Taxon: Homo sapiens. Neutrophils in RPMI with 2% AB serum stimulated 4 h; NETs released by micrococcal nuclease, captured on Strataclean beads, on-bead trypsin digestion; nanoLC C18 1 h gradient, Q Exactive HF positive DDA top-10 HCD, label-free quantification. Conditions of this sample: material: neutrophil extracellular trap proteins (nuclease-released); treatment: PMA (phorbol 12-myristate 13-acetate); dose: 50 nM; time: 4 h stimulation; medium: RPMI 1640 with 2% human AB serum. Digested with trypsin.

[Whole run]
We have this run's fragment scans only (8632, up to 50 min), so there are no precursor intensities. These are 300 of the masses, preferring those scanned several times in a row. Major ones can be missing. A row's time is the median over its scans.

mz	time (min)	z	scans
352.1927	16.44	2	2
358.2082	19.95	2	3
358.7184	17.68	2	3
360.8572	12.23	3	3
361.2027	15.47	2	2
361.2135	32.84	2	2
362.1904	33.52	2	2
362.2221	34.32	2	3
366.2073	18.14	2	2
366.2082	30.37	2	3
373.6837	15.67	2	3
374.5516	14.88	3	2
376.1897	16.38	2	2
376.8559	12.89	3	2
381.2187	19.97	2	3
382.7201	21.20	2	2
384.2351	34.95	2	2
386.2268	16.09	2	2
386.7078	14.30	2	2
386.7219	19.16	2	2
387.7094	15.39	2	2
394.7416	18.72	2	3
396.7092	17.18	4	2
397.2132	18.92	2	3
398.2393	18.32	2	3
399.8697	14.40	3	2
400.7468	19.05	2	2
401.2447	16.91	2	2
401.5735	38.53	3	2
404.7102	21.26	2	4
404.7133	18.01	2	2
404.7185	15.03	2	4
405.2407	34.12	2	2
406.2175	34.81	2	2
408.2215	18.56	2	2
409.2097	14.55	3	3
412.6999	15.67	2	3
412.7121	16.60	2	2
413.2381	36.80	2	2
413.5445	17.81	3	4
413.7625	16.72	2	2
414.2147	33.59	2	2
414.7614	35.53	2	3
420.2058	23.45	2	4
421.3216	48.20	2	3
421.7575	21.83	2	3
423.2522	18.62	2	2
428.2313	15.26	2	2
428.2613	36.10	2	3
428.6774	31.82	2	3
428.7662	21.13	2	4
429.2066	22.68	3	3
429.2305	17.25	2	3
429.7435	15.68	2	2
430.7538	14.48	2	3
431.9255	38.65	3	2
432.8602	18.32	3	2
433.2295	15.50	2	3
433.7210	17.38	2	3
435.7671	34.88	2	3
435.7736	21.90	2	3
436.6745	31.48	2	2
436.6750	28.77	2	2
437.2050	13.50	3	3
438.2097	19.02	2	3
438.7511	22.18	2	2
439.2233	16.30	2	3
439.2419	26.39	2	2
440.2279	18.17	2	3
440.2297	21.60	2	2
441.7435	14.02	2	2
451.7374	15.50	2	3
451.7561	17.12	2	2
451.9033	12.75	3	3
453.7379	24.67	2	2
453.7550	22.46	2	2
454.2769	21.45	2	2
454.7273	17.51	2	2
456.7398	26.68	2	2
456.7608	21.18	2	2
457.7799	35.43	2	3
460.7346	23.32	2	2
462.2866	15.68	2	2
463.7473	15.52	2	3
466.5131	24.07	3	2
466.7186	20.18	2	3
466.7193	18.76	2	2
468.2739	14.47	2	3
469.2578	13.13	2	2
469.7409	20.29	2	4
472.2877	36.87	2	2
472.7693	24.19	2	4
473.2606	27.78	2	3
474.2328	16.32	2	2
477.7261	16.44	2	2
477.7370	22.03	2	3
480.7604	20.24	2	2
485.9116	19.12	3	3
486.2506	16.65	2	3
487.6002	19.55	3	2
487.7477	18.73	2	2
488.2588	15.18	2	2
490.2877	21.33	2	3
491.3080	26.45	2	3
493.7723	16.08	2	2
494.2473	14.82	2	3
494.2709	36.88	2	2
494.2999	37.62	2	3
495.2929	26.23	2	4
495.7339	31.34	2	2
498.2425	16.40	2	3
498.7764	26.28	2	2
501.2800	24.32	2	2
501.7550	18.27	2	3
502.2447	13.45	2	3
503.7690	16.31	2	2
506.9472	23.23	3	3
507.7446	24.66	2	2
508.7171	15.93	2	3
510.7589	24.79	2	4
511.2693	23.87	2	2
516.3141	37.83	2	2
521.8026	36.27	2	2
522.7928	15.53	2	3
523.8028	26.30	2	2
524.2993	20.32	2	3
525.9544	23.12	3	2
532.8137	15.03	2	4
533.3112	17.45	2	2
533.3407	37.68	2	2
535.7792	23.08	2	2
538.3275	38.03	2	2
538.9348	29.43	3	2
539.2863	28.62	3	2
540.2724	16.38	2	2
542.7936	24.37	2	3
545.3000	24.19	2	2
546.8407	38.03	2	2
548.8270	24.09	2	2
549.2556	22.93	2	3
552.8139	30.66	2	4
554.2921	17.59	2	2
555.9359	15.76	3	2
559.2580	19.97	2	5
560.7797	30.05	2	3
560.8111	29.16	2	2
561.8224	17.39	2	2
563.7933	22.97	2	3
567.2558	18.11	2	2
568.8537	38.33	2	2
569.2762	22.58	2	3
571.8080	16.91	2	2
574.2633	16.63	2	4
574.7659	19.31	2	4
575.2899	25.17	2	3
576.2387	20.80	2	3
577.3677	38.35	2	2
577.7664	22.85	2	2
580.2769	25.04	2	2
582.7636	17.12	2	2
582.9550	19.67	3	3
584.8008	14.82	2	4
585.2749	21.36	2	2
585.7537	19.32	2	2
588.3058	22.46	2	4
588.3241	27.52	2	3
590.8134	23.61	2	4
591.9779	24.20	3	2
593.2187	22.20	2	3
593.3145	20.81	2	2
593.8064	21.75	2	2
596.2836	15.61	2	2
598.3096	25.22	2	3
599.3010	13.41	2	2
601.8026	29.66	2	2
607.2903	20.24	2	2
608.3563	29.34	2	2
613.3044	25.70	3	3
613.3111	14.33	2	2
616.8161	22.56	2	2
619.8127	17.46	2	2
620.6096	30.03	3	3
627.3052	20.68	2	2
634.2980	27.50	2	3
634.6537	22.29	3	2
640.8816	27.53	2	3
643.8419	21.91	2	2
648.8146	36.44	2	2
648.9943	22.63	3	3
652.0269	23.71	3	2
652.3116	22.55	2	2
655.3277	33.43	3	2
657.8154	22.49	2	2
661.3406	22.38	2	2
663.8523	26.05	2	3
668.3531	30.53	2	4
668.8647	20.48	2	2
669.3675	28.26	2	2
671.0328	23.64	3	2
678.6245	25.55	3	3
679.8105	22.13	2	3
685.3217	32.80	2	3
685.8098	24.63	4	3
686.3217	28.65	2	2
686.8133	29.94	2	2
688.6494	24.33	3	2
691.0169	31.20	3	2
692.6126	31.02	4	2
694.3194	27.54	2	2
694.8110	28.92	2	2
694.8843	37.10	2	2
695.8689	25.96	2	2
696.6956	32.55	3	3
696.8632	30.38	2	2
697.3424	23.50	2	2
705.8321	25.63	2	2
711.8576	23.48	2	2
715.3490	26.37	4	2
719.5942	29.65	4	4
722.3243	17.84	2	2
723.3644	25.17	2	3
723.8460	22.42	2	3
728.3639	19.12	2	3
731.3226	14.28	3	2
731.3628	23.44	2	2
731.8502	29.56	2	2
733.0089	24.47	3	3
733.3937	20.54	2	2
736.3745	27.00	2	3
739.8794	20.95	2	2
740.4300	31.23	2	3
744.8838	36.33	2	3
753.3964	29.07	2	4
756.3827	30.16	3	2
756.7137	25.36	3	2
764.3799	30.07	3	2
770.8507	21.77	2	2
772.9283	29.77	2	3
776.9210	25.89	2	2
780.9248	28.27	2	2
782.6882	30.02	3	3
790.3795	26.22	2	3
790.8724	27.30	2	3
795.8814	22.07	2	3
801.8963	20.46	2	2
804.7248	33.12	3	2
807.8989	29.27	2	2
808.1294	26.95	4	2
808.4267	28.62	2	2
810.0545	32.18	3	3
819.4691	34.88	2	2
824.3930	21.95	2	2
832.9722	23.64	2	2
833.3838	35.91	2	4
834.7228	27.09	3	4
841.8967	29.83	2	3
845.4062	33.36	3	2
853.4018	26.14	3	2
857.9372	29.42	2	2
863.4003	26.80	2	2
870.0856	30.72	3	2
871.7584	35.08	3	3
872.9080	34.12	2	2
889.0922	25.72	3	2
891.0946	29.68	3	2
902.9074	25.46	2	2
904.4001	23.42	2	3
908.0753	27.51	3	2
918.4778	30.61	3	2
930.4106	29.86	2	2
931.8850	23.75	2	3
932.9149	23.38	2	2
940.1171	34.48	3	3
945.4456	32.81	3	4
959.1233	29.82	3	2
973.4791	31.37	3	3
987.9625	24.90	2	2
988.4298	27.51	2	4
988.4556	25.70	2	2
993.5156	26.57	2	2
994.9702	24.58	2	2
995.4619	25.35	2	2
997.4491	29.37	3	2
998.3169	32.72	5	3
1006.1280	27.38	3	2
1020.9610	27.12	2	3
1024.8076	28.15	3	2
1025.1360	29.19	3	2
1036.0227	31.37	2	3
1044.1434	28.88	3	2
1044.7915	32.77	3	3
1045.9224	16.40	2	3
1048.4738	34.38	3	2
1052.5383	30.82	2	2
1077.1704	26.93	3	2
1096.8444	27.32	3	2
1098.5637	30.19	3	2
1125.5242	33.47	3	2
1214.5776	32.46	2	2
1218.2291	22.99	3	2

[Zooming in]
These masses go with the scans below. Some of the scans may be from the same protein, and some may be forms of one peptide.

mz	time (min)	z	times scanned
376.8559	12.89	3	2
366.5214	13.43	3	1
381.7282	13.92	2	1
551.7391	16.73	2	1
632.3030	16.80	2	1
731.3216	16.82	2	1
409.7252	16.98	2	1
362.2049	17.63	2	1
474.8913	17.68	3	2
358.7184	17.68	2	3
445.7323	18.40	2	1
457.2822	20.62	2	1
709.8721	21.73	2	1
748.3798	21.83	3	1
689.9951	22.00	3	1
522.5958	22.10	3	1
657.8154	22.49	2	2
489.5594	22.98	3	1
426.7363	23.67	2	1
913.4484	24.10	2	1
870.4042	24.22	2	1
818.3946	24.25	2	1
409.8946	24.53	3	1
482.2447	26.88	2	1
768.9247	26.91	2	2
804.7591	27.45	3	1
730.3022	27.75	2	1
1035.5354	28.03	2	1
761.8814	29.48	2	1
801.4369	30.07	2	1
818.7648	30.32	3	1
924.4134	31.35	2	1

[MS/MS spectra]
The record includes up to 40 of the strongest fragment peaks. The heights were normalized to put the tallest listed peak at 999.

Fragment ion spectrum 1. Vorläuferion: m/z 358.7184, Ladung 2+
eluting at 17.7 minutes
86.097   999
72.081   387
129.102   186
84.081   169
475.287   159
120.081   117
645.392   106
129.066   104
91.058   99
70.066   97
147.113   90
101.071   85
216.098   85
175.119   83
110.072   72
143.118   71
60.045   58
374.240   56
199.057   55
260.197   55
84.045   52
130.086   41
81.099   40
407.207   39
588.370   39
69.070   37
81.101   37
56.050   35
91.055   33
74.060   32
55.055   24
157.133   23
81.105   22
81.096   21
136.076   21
Call: AGITNLK - high
Marked peaks:
* 74.060 = imm(T)
* 84.081 = imm(K-NH3)
* 86.097 = imm(L/I)
* 101.071 = a2
* 129.066 = b2
* 129.102 = y1-H2O
* 130.086 = y1-NH3
* 147.113 = y1
* 216.098 = internal TN
* 260.197 = y2
* 374.240 = y3
* 475.287 = y4
* 588.370 = y5
* 645.392 = y6

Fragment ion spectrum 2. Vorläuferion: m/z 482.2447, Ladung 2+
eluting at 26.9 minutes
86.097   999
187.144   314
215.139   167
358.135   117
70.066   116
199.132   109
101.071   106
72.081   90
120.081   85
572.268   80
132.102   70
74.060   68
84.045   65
Call: TIQNDIM[+15.9949]L - low
Marked peaks:
* 74.060 = a1
* 84.045 = imm(Q-NH3)
* 86.097 = imm(L/I)
* 101.071 = imm(Q)
* 132.102 = y1
* 187.144 = a2
* 215.139 = b2
* 358.135 = internal QND
* 572.268 = b5

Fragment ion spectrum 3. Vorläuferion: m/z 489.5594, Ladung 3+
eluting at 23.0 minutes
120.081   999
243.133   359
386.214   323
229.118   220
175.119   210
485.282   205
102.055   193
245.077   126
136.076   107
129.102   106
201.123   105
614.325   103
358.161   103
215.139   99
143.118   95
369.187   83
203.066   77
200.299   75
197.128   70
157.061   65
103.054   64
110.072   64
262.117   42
Call: SDFNQNFEVPNR - fairly high
Marked peaks:
* 102.055 = imm(E)
* 120.081 = imm(F)
* 175.119 = y1
* 197.128 = internal VP
* 201.123 = internal EV-CO
* 203.066 = b2
* 229.118 = internal EV
* 262.117 = internal FN
* 369.187 = y3-NH3
* 386.214 = y3
* 485.282 = y4
* 614.325 = y5

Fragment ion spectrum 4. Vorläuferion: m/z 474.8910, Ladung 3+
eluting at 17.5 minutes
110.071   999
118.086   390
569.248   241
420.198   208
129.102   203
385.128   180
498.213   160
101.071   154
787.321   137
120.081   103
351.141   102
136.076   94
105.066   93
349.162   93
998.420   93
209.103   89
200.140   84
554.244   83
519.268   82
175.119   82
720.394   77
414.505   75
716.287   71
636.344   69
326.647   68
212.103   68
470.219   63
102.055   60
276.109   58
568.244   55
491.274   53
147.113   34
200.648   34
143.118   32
Call: SC[+57.0215]HLAM[+15.9949]APNHAVV - high
Marked peaks:
* 110.071 = imm(H)
* 118.086 = y1
* 209.103 = internal HA
* 212.103 = internal PN
* 349.162 = internal PNH
* 385.128 = b3
* 420.198 = internal APNH
* 470.219 = a4
* 498.213 = b4
* 519.268 = internal PNHAV
* 568.244 = b10++
* 569.248 = b5
* 636.344 = y6
* 716.287 = b6
* 787.321 = b7
* 998.420 = b9

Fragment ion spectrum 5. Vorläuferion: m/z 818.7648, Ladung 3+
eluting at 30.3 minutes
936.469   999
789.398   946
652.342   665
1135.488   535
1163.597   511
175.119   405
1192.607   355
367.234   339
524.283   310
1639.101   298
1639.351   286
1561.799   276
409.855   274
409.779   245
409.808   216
Call: [+42.0106]-TKLEEHLEGIVNIFHQYSVR - fairly high
Marked peaks:
* 175.119 = y1
* 367.234 = b3-H2O
* 524.283 = y4
* 652.342 = y5
* 789.398 = y6
* 936.469 = y7
* 1163.597 = y9

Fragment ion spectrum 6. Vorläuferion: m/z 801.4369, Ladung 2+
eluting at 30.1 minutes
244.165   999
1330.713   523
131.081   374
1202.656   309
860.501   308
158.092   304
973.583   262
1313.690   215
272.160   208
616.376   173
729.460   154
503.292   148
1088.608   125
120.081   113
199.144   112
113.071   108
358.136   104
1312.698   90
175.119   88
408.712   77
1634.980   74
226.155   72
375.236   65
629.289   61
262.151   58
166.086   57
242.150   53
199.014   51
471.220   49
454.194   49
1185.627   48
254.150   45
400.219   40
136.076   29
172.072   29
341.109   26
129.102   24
Call: [+57.0215]-TIQNDIMLLQLSR - low
Marked peaks:
* 131.081 = a1
* 158.092 = y1-NH3
* 175.119 = y1
* 242.150 = internal IQ
* 244.165 = a2
* 254.150 = b2-H2O
* 262.151 = y2
* 272.160 = b2
* 358.136 = internal QND
* 375.236 = y3
* 400.219 = b3
* 471.220 = internal IQND
* 503.292 = y4
* 616.376 = y5
* 629.289 = b5
* 729.460 = y6
* 860.501 = y7
* 973.583 = y8
* 1088.608 = y9
* 1185.627 = y10-NH3
* 1202.656 = y10
* 1312.698 = y11-H2O
* 1313.690 = y11-NH3
* 1330.713 = y11

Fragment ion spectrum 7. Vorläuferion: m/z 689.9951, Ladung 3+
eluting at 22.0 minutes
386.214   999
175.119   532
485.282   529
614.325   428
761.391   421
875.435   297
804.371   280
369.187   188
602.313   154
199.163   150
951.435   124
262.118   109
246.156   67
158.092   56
Compared with scan 3, this peptide measures about 601.31 Da heavier. Shared peaks include scan 3's y1, y3, y4 and y5. Shifted by that mass: scan 3's b2 to 804.371 (b8 here).
Call: KEASSVSDFNQNFEVPNR - high
Marked peaks:
* 158.092 = y1-NH3
* 175.119 = y1
* 262.118 = internal FN
* 369.187 = y3-NH3
* 386.214 = y3
* 485.282 = y4
* 602.313 = b6
* 614.325 = y5
* 761.391 = y6
* 804.371 = b8
* 875.435 = y7
* 951.435 = b9

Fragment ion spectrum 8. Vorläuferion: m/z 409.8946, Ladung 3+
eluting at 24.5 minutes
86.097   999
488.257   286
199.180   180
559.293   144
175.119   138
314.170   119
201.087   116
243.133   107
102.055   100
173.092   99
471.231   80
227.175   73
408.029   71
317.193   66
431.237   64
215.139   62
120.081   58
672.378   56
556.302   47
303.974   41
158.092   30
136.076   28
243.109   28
Call: AEILELAGNAAR - high
Marked peaks:
* 86.097 = imm(L/I)
* 102.055 = imm(E)
* 158.092 = y1-NH3
* 173.092 = a2
* 175.119 = y1
* 199.180 = internal IL-CO
* 201.087 = b2
* 215.139 = internal EI-CO
* 227.175 = internal IL
* 243.109 = internal AGN
* 243.133 = internal EI
* 314.170 = b3
* 317.193 = y3
* 431.237 = y4
* 471.231 = y5-NH3
* 488.257 = y5
* 556.302 = b5
* 559.293 = y6
* 672.378 = y7

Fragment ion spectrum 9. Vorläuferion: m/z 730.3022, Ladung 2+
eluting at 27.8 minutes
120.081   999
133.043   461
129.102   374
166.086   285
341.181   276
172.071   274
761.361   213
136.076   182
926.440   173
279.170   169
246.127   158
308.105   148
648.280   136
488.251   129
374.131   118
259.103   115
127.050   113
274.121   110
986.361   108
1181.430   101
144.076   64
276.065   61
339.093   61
Call: NGSDC[+57.0215]PDKFC[+57.0215]LF - high
Marked peaks:
* 120.081 = imm(F)
* 133.043 = imm(C(cam))
* 144.076 = a2
* 166.086 = y1
* 172.071 = b2
* 246.127 = internal C[+57.0215]L-CO
* 259.103 = b3
* 274.121 = internal C[+57.0215]L
* 276.065 = internal DC[+57.0215]
* 279.170 = y2
* 308.105 = internal FC[+57.0215]
* 341.181 = internal PDK
* 374.131 = b4
* 488.251 = internal PDKF
* 648.280 = internal PDKFC[+57.0215]
* 761.361 = internal PDKFC[+57.0215]L
* 926.440 = y7
* 1181.430 = b10

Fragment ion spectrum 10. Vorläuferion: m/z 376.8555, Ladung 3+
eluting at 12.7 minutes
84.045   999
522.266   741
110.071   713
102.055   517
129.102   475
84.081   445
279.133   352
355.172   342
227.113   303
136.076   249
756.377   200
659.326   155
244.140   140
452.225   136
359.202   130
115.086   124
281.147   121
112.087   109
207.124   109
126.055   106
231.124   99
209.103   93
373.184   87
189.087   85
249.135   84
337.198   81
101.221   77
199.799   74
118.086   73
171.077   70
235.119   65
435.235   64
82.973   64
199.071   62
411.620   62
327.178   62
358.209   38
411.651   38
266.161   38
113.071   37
Call: ESRPHSRPY - high
Marked peaks:
* 84.045 = imm(E-H2O)
* 102.055 = a1
* 110.071 = imm(H)
* 112.087 = imm(R-NH3)
* 136.076 = imm(Y)
* 189.087 = a2
* 199.071 = b2-H2O
* 207.124 = internal PH-CO
* 235.119 = internal PH
* 244.140 = internal SR
* 279.133 = y2
* 355.172 = b3-H2O
* 373.184 = b3
* 435.235 = y3
* 452.225 = b4-H2O
* 522.266 = y4
* 659.326 = y5
* 756.377 = y6

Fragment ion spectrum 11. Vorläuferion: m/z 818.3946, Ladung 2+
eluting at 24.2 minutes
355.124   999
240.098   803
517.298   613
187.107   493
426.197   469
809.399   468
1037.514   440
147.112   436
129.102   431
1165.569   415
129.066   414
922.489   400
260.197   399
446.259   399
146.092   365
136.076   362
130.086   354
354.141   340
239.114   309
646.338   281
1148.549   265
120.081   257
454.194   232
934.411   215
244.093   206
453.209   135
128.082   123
Call: QQDVQDLYEAGELK - high
Marked peaks:
* 129.066 = internal AG
* 129.102 = y1-H2O
* 130.086 = y1-NH3
* 136.076 = imm(Y)
* 147.112 = y1
* 239.114 = b2-H2O
* 240.098 = b2-NH3
* 244.093 = internal QD
* 260.197 = y2
* 354.141 = b3-H2O
* 355.124 = b3-NH3
* 446.259 = y4
* 453.209 = b4-H2O
* 454.194 = b4-NH3
* 517.298 = y5
* 646.338 = y6
* 809.399 = y7
* 922.489 = y8
* 1037.514 = y9
* 1148.549 = y10-NH3
* 1165.569 = y10

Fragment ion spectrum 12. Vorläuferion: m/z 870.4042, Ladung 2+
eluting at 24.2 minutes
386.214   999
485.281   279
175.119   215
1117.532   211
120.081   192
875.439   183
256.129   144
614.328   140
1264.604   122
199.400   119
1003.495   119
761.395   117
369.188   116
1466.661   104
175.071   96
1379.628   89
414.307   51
Relative to scan 3, this peptide measures about 273.14 Da heavier. Shared peaks include that scan's y1, y3, y4 and y5.
Call: SSVSDFNQNFEVPNR - high
Marked peaks:
* 120.081 = imm(F)
* 175.071 = b2
* 175.119 = y1
* 256.129 = b3-H2O
* 369.188 = y3-NH3
* 386.214 = y3
* 485.281 = y4
* 614.328 = y5
* 761.395 = y6
* 875.439 = y7
* 1003.495 = y8
* 1117.532 = y9
* 1264.604 = y10
* 1379.628 = y11
* 1466.661 = y12

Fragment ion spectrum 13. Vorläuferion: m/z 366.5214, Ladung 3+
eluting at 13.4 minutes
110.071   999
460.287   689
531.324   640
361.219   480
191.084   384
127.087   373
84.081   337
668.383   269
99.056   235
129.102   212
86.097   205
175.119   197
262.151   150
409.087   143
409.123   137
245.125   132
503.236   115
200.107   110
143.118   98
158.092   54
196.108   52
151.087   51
Call: M[+15.9949]APNHAVVSR - fairly high
Marked peaks:
* 110.071 = imm(H)
* 158.092 = y1-NH3
* 175.119 = y1
* 191.084 = a2
* 245.125 = y2-NH3
* 262.151 = y2
* 361.219 = y3
* 460.287 = y4
* 503.236 = b5-CH4SO
* 531.324 = y5
* 668.383 = y6

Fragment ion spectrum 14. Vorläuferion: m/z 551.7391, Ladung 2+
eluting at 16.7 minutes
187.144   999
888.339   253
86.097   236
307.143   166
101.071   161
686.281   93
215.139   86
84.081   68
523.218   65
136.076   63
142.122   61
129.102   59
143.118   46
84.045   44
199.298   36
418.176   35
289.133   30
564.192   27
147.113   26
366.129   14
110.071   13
Call: TISDYSEC[+57.0215]K - high
Marked peaks:
* 84.045 = imm(E-H2O)
* 84.081 = imm(K-NH3)
* 86.097 = imm(L/I)
* 129.102 = y1-H2O
* 136.076 = imm(Y)
* 147.113 = y1
* 187.144 = a2
* 215.139 = b2
* 289.133 = y2-H2O
* 307.143 = y2
* 366.129 = internal SDY
* 418.176 = y3-H2O
* 523.218 = y4
* 686.281 = y5
* 888.339 = y7

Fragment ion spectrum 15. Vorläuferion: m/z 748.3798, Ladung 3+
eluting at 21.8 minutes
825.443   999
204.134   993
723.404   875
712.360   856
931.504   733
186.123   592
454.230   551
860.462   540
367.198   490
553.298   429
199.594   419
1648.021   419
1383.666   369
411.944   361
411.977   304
Call: KGDSGGPLLC[+57.0215]NNVAHGIVSYGK - fairly high
Marked peaks:
* 186.123 = b2
* 204.134 = y2
* 367.198 = y3
* 454.230 = y4
* 553.298 = y5
* 712.360 = b8
* 723.404 = y7
* 825.443 = b9
* 860.462 = y8
* 931.504 = y9
* 1383.666 = b14

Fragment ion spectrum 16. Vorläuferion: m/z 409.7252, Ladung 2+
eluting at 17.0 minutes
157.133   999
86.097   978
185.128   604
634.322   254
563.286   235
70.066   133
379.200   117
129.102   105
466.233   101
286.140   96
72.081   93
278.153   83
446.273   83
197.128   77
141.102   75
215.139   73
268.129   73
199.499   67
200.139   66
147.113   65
Call: ALAPSTMK - high
Marked peaks:
* 70.066 = imm(P)
* 86.097 = imm(L/I)
* 129.102 = y1-H2O
* 147.113 = y1
* 157.133 = a2
* 185.128 = b2
* 268.129 = internal PST-H2O
* 278.153 = y2
* 286.140 = internal PST
* 379.200 = y3
* 466.233 = y4
* 563.286 = y5
* 634.322 = y6

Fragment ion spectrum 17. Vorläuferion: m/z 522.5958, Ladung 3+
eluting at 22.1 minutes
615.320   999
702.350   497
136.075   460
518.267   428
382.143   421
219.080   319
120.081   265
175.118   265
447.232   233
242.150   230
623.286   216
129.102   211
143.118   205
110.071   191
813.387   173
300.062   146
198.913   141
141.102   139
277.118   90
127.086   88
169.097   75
Call: M[+15.9949]AYLQIQSPAGQSR - high
Marked peaks:
* 136.075 = imm(Y)
* 141.102 = internal PA-CO
* 169.097 = internal PA
* 175.118 = y1
* 219.080 = b2
* 242.150 = internal LQ
* 382.143 = b3
* 447.232 = y4
* 518.267 = y5
* 615.320 = y6
* 623.286 = b5
* 702.350 = y7
* 813.387 = y8-NH3

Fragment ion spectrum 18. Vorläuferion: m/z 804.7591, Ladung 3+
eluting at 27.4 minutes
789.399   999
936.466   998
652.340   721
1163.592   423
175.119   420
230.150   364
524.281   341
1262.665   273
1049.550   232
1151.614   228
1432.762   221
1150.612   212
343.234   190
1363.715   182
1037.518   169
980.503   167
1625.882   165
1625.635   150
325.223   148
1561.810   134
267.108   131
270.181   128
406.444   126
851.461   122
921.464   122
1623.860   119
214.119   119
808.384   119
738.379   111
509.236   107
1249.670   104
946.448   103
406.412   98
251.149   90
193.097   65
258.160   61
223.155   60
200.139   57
Relative to scan 5, this peptide measures about 42.02 Da lighter. Shared peaks include that scan's y1, y4, y5, y6, y7 and y9.
Call: TKLEEHLEGIVNIFHQYSVR - high
Marked peaks:
* 175.119 = y1
* 214.119 = internal VN
* 223.155 = internal HL-CO
* 230.150 = b2
* 251.149 = internal HL
* 267.108 = internal EH
* 270.181 = internal GIV
* 325.223 = b3-H2O
* 343.234 = b3
* 509.236 = internal LEEH
* 524.281 = y4
* 652.340 = y5
* 738.379 = b6
* 789.399 = y6
* 851.461 = b7
* 936.466 = y7
* 980.503 = b8
* 1037.518 = b9
* 1049.550 = y8
* 1150.612 = b10
* 1151.614 = b10 13C
* 1163.592 = y9
* 1249.670 = b11
* 1262.665 = y10
* 1363.715 = b12
* 1432.762 = y12
* 1561.810 = y13
* 1623.860 = b14

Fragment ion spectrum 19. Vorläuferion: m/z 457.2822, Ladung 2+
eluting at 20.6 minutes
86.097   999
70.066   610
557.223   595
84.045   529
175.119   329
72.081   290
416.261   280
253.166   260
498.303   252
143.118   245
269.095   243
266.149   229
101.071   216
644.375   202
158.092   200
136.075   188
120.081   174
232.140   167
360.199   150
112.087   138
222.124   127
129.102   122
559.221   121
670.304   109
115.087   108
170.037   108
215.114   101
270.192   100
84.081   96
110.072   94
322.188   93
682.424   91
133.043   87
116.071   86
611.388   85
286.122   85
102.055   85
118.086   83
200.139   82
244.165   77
Call: LRLDLAGR - high
Marked peaks:
* 86.097 = imm(L/I)
* 112.087 = imm(R-NH3)
* 158.092 = y1-NH3
* 175.119 = y1
* 215.114 = y2-NH3
* 232.140 = y2
* 253.166 = b2-NH3
* 266.149 = y5++
* 270.192 = b2
* 416.261 = y4
* 498.303 = b4
* 611.388 = b5
* 644.375 = y6
* 682.424 = b6

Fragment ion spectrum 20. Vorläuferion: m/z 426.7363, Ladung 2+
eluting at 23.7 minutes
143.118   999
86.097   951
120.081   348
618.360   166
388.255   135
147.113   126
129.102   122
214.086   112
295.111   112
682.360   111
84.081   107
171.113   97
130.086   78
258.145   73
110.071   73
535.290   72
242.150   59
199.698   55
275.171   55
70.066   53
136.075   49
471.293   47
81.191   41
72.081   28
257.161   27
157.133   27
Call: GLFM[+15.9949]LQK - high
Marked peaks:
* 84.081 = imm(K-NH3)
* 86.097 = imm(L/I)
* 120.081 = imm(F)
* 129.102 = y1-H2O
* 130.086 = y1-NH3
* 143.118 = a2
* 147.113 = y1
* 171.113 = b2
* 242.150 = internal LQ
* 257.161 = y2-H2O
* 258.145 = y2-NH3
* 275.171 = y2
* 295.111 = internal FM[+15.9949]
* 388.255 = y3
* 471.293 = y4-CH4SO
* 535.290 = y4
* 618.360 = y5-CH4SO
* 682.360 = y5

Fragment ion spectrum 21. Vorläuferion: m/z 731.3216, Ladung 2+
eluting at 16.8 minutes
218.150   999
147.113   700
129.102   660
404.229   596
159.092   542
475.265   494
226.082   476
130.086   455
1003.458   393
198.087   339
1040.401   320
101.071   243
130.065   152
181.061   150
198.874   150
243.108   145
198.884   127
Call: QNTDGNNNEAWAK - high
Marked peaks:
* 101.071 = a1
* 129.102 = y1-H2O
* 130.086 = y1-NH3
* 147.113 = y1
* 159.092 = imm(W)
* 218.150 = y2
* 226.082 = b2-NH3
* 243.108 = b2
* 404.229 = y3
* 475.265 = y4
* 1003.458 = y9
* 1040.401 = b10-H2O

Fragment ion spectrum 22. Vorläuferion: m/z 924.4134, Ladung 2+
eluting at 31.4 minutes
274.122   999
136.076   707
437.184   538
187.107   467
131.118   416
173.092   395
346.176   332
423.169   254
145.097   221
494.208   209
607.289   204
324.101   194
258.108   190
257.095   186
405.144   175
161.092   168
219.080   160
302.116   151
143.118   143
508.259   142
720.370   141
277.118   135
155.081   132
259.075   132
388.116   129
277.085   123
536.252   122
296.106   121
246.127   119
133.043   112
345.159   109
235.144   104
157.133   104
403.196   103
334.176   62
Call: LC[+57.0215]YVALDFEQEM[+15.9949]ATAA - fairly high
Marked peaks:
* 133.043 = imm(C(cam))
* 136.076 = imm(Y)
* 161.092 = y2
* 246.127 = a2
* 274.122 = b2
* 334.176 = internal YVA
* 405.144 = internal QEM[+15.9949]
* 423.169 = internal C[+57.0215]YV
* 437.184 = b3
* 494.208 = internal C[+57.0215]YVA
* 508.259 = a4
* 536.252 = b4
* 607.289 = b5
* 720.370 = b6

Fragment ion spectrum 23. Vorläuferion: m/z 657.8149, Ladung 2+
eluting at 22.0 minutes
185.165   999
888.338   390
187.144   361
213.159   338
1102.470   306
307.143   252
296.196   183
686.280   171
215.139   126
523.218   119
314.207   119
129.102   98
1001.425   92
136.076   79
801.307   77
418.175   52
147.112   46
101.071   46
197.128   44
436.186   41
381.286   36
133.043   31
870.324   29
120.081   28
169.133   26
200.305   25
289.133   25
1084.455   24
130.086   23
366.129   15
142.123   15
Against scan 14, the neutral mass is about 212.15 Da heavier. Recurring here: scan 14's y1, y2, y4, y5 and y7.
Call: VITISDYSEC[+57.0215]K - high
Marked peaks:
* 129.102 = y1-H2O
* 130.086 = y1-NH3
* 133.043 = imm(C(cam))
* 136.076 = imm(Y)
* 147.112 = y1
* 185.165 = a2
* 187.144 = internal IT-CO
* 197.128 = internal IT-H2O
* 213.159 = b2
* 215.139 = internal IT
* 289.133 = y2-H2O
* 296.196 = b3-H2O
* 307.143 = y2
* 314.207 = b3
* 366.129 = internal SDY
* 418.175 = y3-H2O
* 436.186 = y3
* 523.218 = y4
* 686.280 = y5
* 801.307 = y6
* 870.324 = y7-H2O
* 888.338 = y7
* 1001.425 = y8
* 1084.455 = y9-H2O
* 1102.470 = y9

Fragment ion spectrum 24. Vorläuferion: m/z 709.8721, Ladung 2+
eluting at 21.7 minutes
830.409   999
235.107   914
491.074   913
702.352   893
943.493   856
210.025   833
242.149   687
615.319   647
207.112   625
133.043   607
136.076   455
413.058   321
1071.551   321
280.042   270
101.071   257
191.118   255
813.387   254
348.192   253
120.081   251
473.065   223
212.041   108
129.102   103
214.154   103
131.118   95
Relative to scan 17, the neutral mass is about 147.04 Da lighter. Recurring here: scan 17's y6 and y7. Shifted by that mass: scan 17's b3 to 235.107 (b2 here).
Call: AYLQIQSPAGQSR - high
Marked peaks:
* 101.071 = imm(Q)
* 136.076 = imm(Y)
* 207.112 = a2
* 214.154 = internal LQ-CO
* 235.107 = b2
* 242.149 = internal LQ
* 348.192 = b3
* 615.319 = y6
* 702.352 = y7
* 813.387 = y8-NH3
* 830.409 = y8
* 943.493 = y9
* 1071.551 = y10

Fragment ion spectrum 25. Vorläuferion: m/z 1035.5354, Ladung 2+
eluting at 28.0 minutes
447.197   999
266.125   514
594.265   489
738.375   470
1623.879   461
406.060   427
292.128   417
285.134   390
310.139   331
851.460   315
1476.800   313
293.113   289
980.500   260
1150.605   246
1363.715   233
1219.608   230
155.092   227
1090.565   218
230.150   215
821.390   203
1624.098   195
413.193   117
Relative to scan 18, this peptide measures about 342.20 Da lighter. The peaks in common include that scan's b2, b6, b7, b8, b10, b12 and b14. Moved by the same mass: that scan's y5 to 310.139 (y2 here), y6 to 447.197 (y3 here), y7 to 594.265 (y4 here), y9 to 821.390 (y6 here), y12 to 1090.565 (y9 here).
Call: TKLEEHLEGIVNIFHQY - high
Marked peaks:
* 230.150 = b2
* 266.125 = internal HQ
* 285.134 = internal FH
* 292.128 = y2-H2O
* 293.113 = y2-NH3
* 310.139 = y2
* 413.193 = internal FHQ
* 447.197 = y3
* 594.265 = y4
* 738.375 = b6
* 821.390 = y6
* 851.460 = b7
* 980.500 = b8
* 1090.565 = y9
* 1150.605 = b10
* 1219.608 = y10
* 1363.715 = b12
* 1476.800 = b13
* 1623.879 = b14

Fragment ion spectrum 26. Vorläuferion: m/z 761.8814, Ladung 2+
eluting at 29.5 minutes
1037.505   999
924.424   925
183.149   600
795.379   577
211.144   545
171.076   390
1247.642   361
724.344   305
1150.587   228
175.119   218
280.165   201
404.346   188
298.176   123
Call: STSPLLEAC[+57.0215]EFLR - high
Marked peaks:
* 171.076 = b2-H2O
* 175.119 = y1
* 183.149 = internal PL-CO
* 211.144 = internal PL
* 280.165 = internal SPL-H2O
* 298.176 = internal SPL
* 724.344 = y5
* 795.379 = y6
* 924.424 = y7
* 1037.505 = y8
* 1150.587 = y9
* 1247.642 = y10

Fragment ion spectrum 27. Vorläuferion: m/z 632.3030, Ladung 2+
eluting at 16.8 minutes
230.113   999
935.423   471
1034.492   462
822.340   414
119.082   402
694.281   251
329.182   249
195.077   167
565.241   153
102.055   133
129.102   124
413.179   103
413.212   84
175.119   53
Call: TQVIQETC[+57.0215]ER - high
Marked peaks:
* 102.055 = imm(E)
* 175.119 = y1
* 230.113 = b2
* 329.182 = b3
* 565.241 = y4
* 694.281 = y5
* 822.340 = y6
* 935.423 = y7
* 1034.492 = y8

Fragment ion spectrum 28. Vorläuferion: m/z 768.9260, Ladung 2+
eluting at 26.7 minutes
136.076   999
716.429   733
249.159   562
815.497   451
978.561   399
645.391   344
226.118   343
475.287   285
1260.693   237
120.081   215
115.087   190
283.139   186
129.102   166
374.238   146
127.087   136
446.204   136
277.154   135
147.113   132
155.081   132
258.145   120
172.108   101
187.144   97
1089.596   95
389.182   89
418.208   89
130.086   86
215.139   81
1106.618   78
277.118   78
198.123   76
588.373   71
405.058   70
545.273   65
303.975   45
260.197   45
Relative to scan 1, the neutral mass is about 820.42 Da heavier. The peaks in common include scan 1's y1, y2, y3, y4, y5 and y6.
Call: YLGPQYVAGITNLK - high
Marked peaks:
* 127.087 = internal GP-CO
* 129.102 = y1-H2O
* 130.086 = y1-NH3
* 136.076 = imm(Y)
* 147.113 = y1
* 155.081 = internal GP
* 187.144 = internal IT-CO
* 198.123 = internal PQ-CO
* 215.139 = internal IT
* 226.118 = internal PQ
* 249.159 = a2
* 260.197 = y2
* 277.154 = b2
* 283.139 = internal GPQ
* 374.238 = y3
* 389.182 = internal PQY
* 446.204 = internal GPQY
* 475.287 = y4
* 588.373 = y5
* 645.391 = y6
* 716.429 = y7
* 815.497 = y8
* 978.561 = y9
* 1089.596 = y10-NH3
* 1106.618 = y10
* 1260.693 = y12

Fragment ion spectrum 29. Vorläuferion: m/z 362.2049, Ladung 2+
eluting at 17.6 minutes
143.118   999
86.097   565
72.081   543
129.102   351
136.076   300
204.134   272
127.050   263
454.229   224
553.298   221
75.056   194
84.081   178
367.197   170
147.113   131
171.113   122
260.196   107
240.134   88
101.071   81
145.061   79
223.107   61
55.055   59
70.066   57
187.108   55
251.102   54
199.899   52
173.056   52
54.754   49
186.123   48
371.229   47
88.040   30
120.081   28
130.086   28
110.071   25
Compared with scan 15, this peptide measures about 1519.72 Da lighter. Shared peaks include scan 15's y2, y3, y4 and y5.
Call: GIVSYGK - high
Marked peaks:
* 72.081 = imm(V)
* 84.081 = imm(K-NH3)
* 86.097 = imm(L/I)
* 129.102 = y1-H2O
* 130.086 = y1-NH3
* 136.076 = imm(Y)
* 143.118 = a2
* 147.113 = y1
* 171.113 = b2
* 186.123 = y2-H2O
* 187.108 = y2-NH3
* 204.134 = y2
* 223.107 = internal SY-CO
* 251.102 = internal SY
* 367.197 = y3
* 454.229 = y4
* 553.298 = y5

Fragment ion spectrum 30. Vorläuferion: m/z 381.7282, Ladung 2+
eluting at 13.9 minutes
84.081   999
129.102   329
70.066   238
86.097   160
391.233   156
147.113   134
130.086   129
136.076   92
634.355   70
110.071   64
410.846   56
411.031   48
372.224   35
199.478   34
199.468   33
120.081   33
Call: KATAPFK - fairly high
Marked peaks:
* 70.066 = imm(P)
* 84.081 = imm(K-NH3)
* 120.081 = imm(F)
* 129.102 = y1-H2O
* 130.086 = y1-NH3
* 147.113 = y1
* 372.224 = b4
* 391.233 = y3
* 634.355 = y6

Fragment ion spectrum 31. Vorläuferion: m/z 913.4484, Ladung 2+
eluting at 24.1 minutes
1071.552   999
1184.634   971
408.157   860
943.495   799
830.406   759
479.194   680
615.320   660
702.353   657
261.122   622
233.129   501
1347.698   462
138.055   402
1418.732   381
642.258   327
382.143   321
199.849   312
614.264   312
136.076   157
Against scan 17, the neutral mass is about 260.12 Da heavier. The peaks in common include scan 17's y6 and y7. Shifted by that mass: that scan's b2 to 479.194 (b4 here), b3 to 642.258 (b5 here).
Call: PYM[+15.9949]AYLQIQSPAGQSR - high
Marked peaks:
* 136.076 = imm(Y)
* 233.129 = a2
* 261.122 = b2
* 382.143 = internal YM[+15.9949]A
* 408.157 = b3
* 479.194 = b4
* 614.264 = a5
* 615.320 = y6
* 642.258 = b5
* 702.353 = y7
* 830.406 = y8
* 943.495 = y9
* 1071.552 = y10
* 1184.634 = y11
* 1347.698 = y12
* 1418.732 = y13

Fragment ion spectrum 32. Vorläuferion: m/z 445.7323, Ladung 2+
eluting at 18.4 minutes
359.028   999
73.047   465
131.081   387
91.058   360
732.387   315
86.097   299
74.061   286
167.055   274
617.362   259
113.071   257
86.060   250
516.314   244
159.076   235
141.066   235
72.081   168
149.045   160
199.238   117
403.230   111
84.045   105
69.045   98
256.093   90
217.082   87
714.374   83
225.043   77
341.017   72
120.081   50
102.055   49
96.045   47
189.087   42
Call: GTDTLREV - high
Marked peaks:
* 72.081 = imm(V)
* 74.061 = imm(T)
* 84.045 = imm(E-H2O)
* 86.097 = imm(L/I)
* 102.055 = imm(E)
* 131.081 = a2
* 141.066 = b2-H2O
* 159.076 = b2
* 256.093 = b3-H2O
* 403.230 = y3
* 516.314 = y4
* 617.362 = y5
* 714.374 = y6-H2O
* 732.387 = y6

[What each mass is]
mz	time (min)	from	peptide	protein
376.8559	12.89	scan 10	ESRPHSRPY	CTSG
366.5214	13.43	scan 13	M[+15.9949]APNHAVVSR	LTF
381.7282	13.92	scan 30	KATAPFK	MNDA
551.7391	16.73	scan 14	TISDYSEC[+57.0215]K	MNDA
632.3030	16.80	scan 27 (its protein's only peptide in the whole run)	TQVIQETC[+57.0215]ER	CXCR2 (rests on one peptide)
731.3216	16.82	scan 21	QNTDGNNNEAWAK	LTF
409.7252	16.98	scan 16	ALAPSTMK	ACTG1 (or a close relative)
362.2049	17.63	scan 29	GIVSYGK	CTSG
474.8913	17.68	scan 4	SC[+57.0215]HLAM[+15.9949]APNHAVV	LTF
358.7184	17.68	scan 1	AGITNLK	LTF
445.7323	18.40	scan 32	GTDTLREV	CTSG
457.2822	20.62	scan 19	LRLDLAGR	ACTG1 (or a close relative)
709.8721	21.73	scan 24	AYLQIQSPAGQSR	CTSG
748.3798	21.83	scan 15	KGDSGGPLLC[+57.0215]NNVAHGIVSYGK	CTSG
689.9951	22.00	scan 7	KEASSVSDFNQNFEVPNR	MNDA
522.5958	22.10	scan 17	M[+15.9949]AYLQIQSPAGQSR	CTSG
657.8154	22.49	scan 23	VITISDYSEC[+57.0215]K	MNDA
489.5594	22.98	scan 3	SDFNQNFEVPNR	MNDA
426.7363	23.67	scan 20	GLFM[+15.9949]LQK	MNDA
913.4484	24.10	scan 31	PYM[+15.9949]AYLQIQSPAGQSR	CTSG
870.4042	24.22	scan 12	SSVSDFNQNFEVPNR	MNDA
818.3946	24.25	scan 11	QQDVQDLYEAGELK	ANXA6
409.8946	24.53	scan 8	AEILELAGNAAR	H2AX (or a close relative)
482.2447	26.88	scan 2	TIQNDIM[+15.9949]L (uncertain)	CTSG, if the peptide is right
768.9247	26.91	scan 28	YLGPQYVAGITNLK	LTF
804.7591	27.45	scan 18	TKLEEHLEGIVNIFHQYSVR	S100A12
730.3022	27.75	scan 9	NGSDC[+57.0215]PDKFC[+57.0215]LF	LTF
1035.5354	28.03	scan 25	TKLEEHLEGIVNIFHQY	S100A12
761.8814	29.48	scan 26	STSPLLEAC[+57.0215]EFLR	LTF
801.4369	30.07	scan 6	[+57.0215]-TIQNDIMLLQLSR (uncertain)	CTSG, if the peptide is right
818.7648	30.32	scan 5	[+42.0106]-TKLEEHLEGIVNIFHQYSVR	S100A12
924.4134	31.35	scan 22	LC[+57.0215]YVALDFEQEM[+15.9949]ATAA	ACTG1 (or a close relative)

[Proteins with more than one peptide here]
- Scans 1, 4, 9, 13, 21, 26 and 28: 7 peptides of Lactotransferrin (LTF, P02788). These scans cover residues 571-583, 607-621, 642-653, 681-694 and 697-709 of its 710 residues.
- Scans 3, 7, 12, 14, 20, 23 and 30: 7 peptides of Myeloid cell nuclear differentiation antigen (MNDA, P41218). These scans cover residues 218-224, 265-275, 281-298 and 323-329 of its 407 residues.
- Scans 5, 18 and 25: 2 peptides of Protein S100-A12 (S100A12, P80511). These scans cover residues 2-21 of its 92 residues.
- Scans 10, 15, 17, 24, 29, 31 and 32: 7 peptides of Cathepsin G (CTSG, P08311). These scans cover residues 26-48, 155-162 and 198-219 of its 255 residues. Scans 2 and 6 may belong here too.
- Scans 16, 19 and 22: 3 peptides of Actin, cytoplasmic 2 (ACTG1, P63261). These scans cover residues 176-183, 216-231 and 319-326 of its 375 residues. Each could also come from a close relative.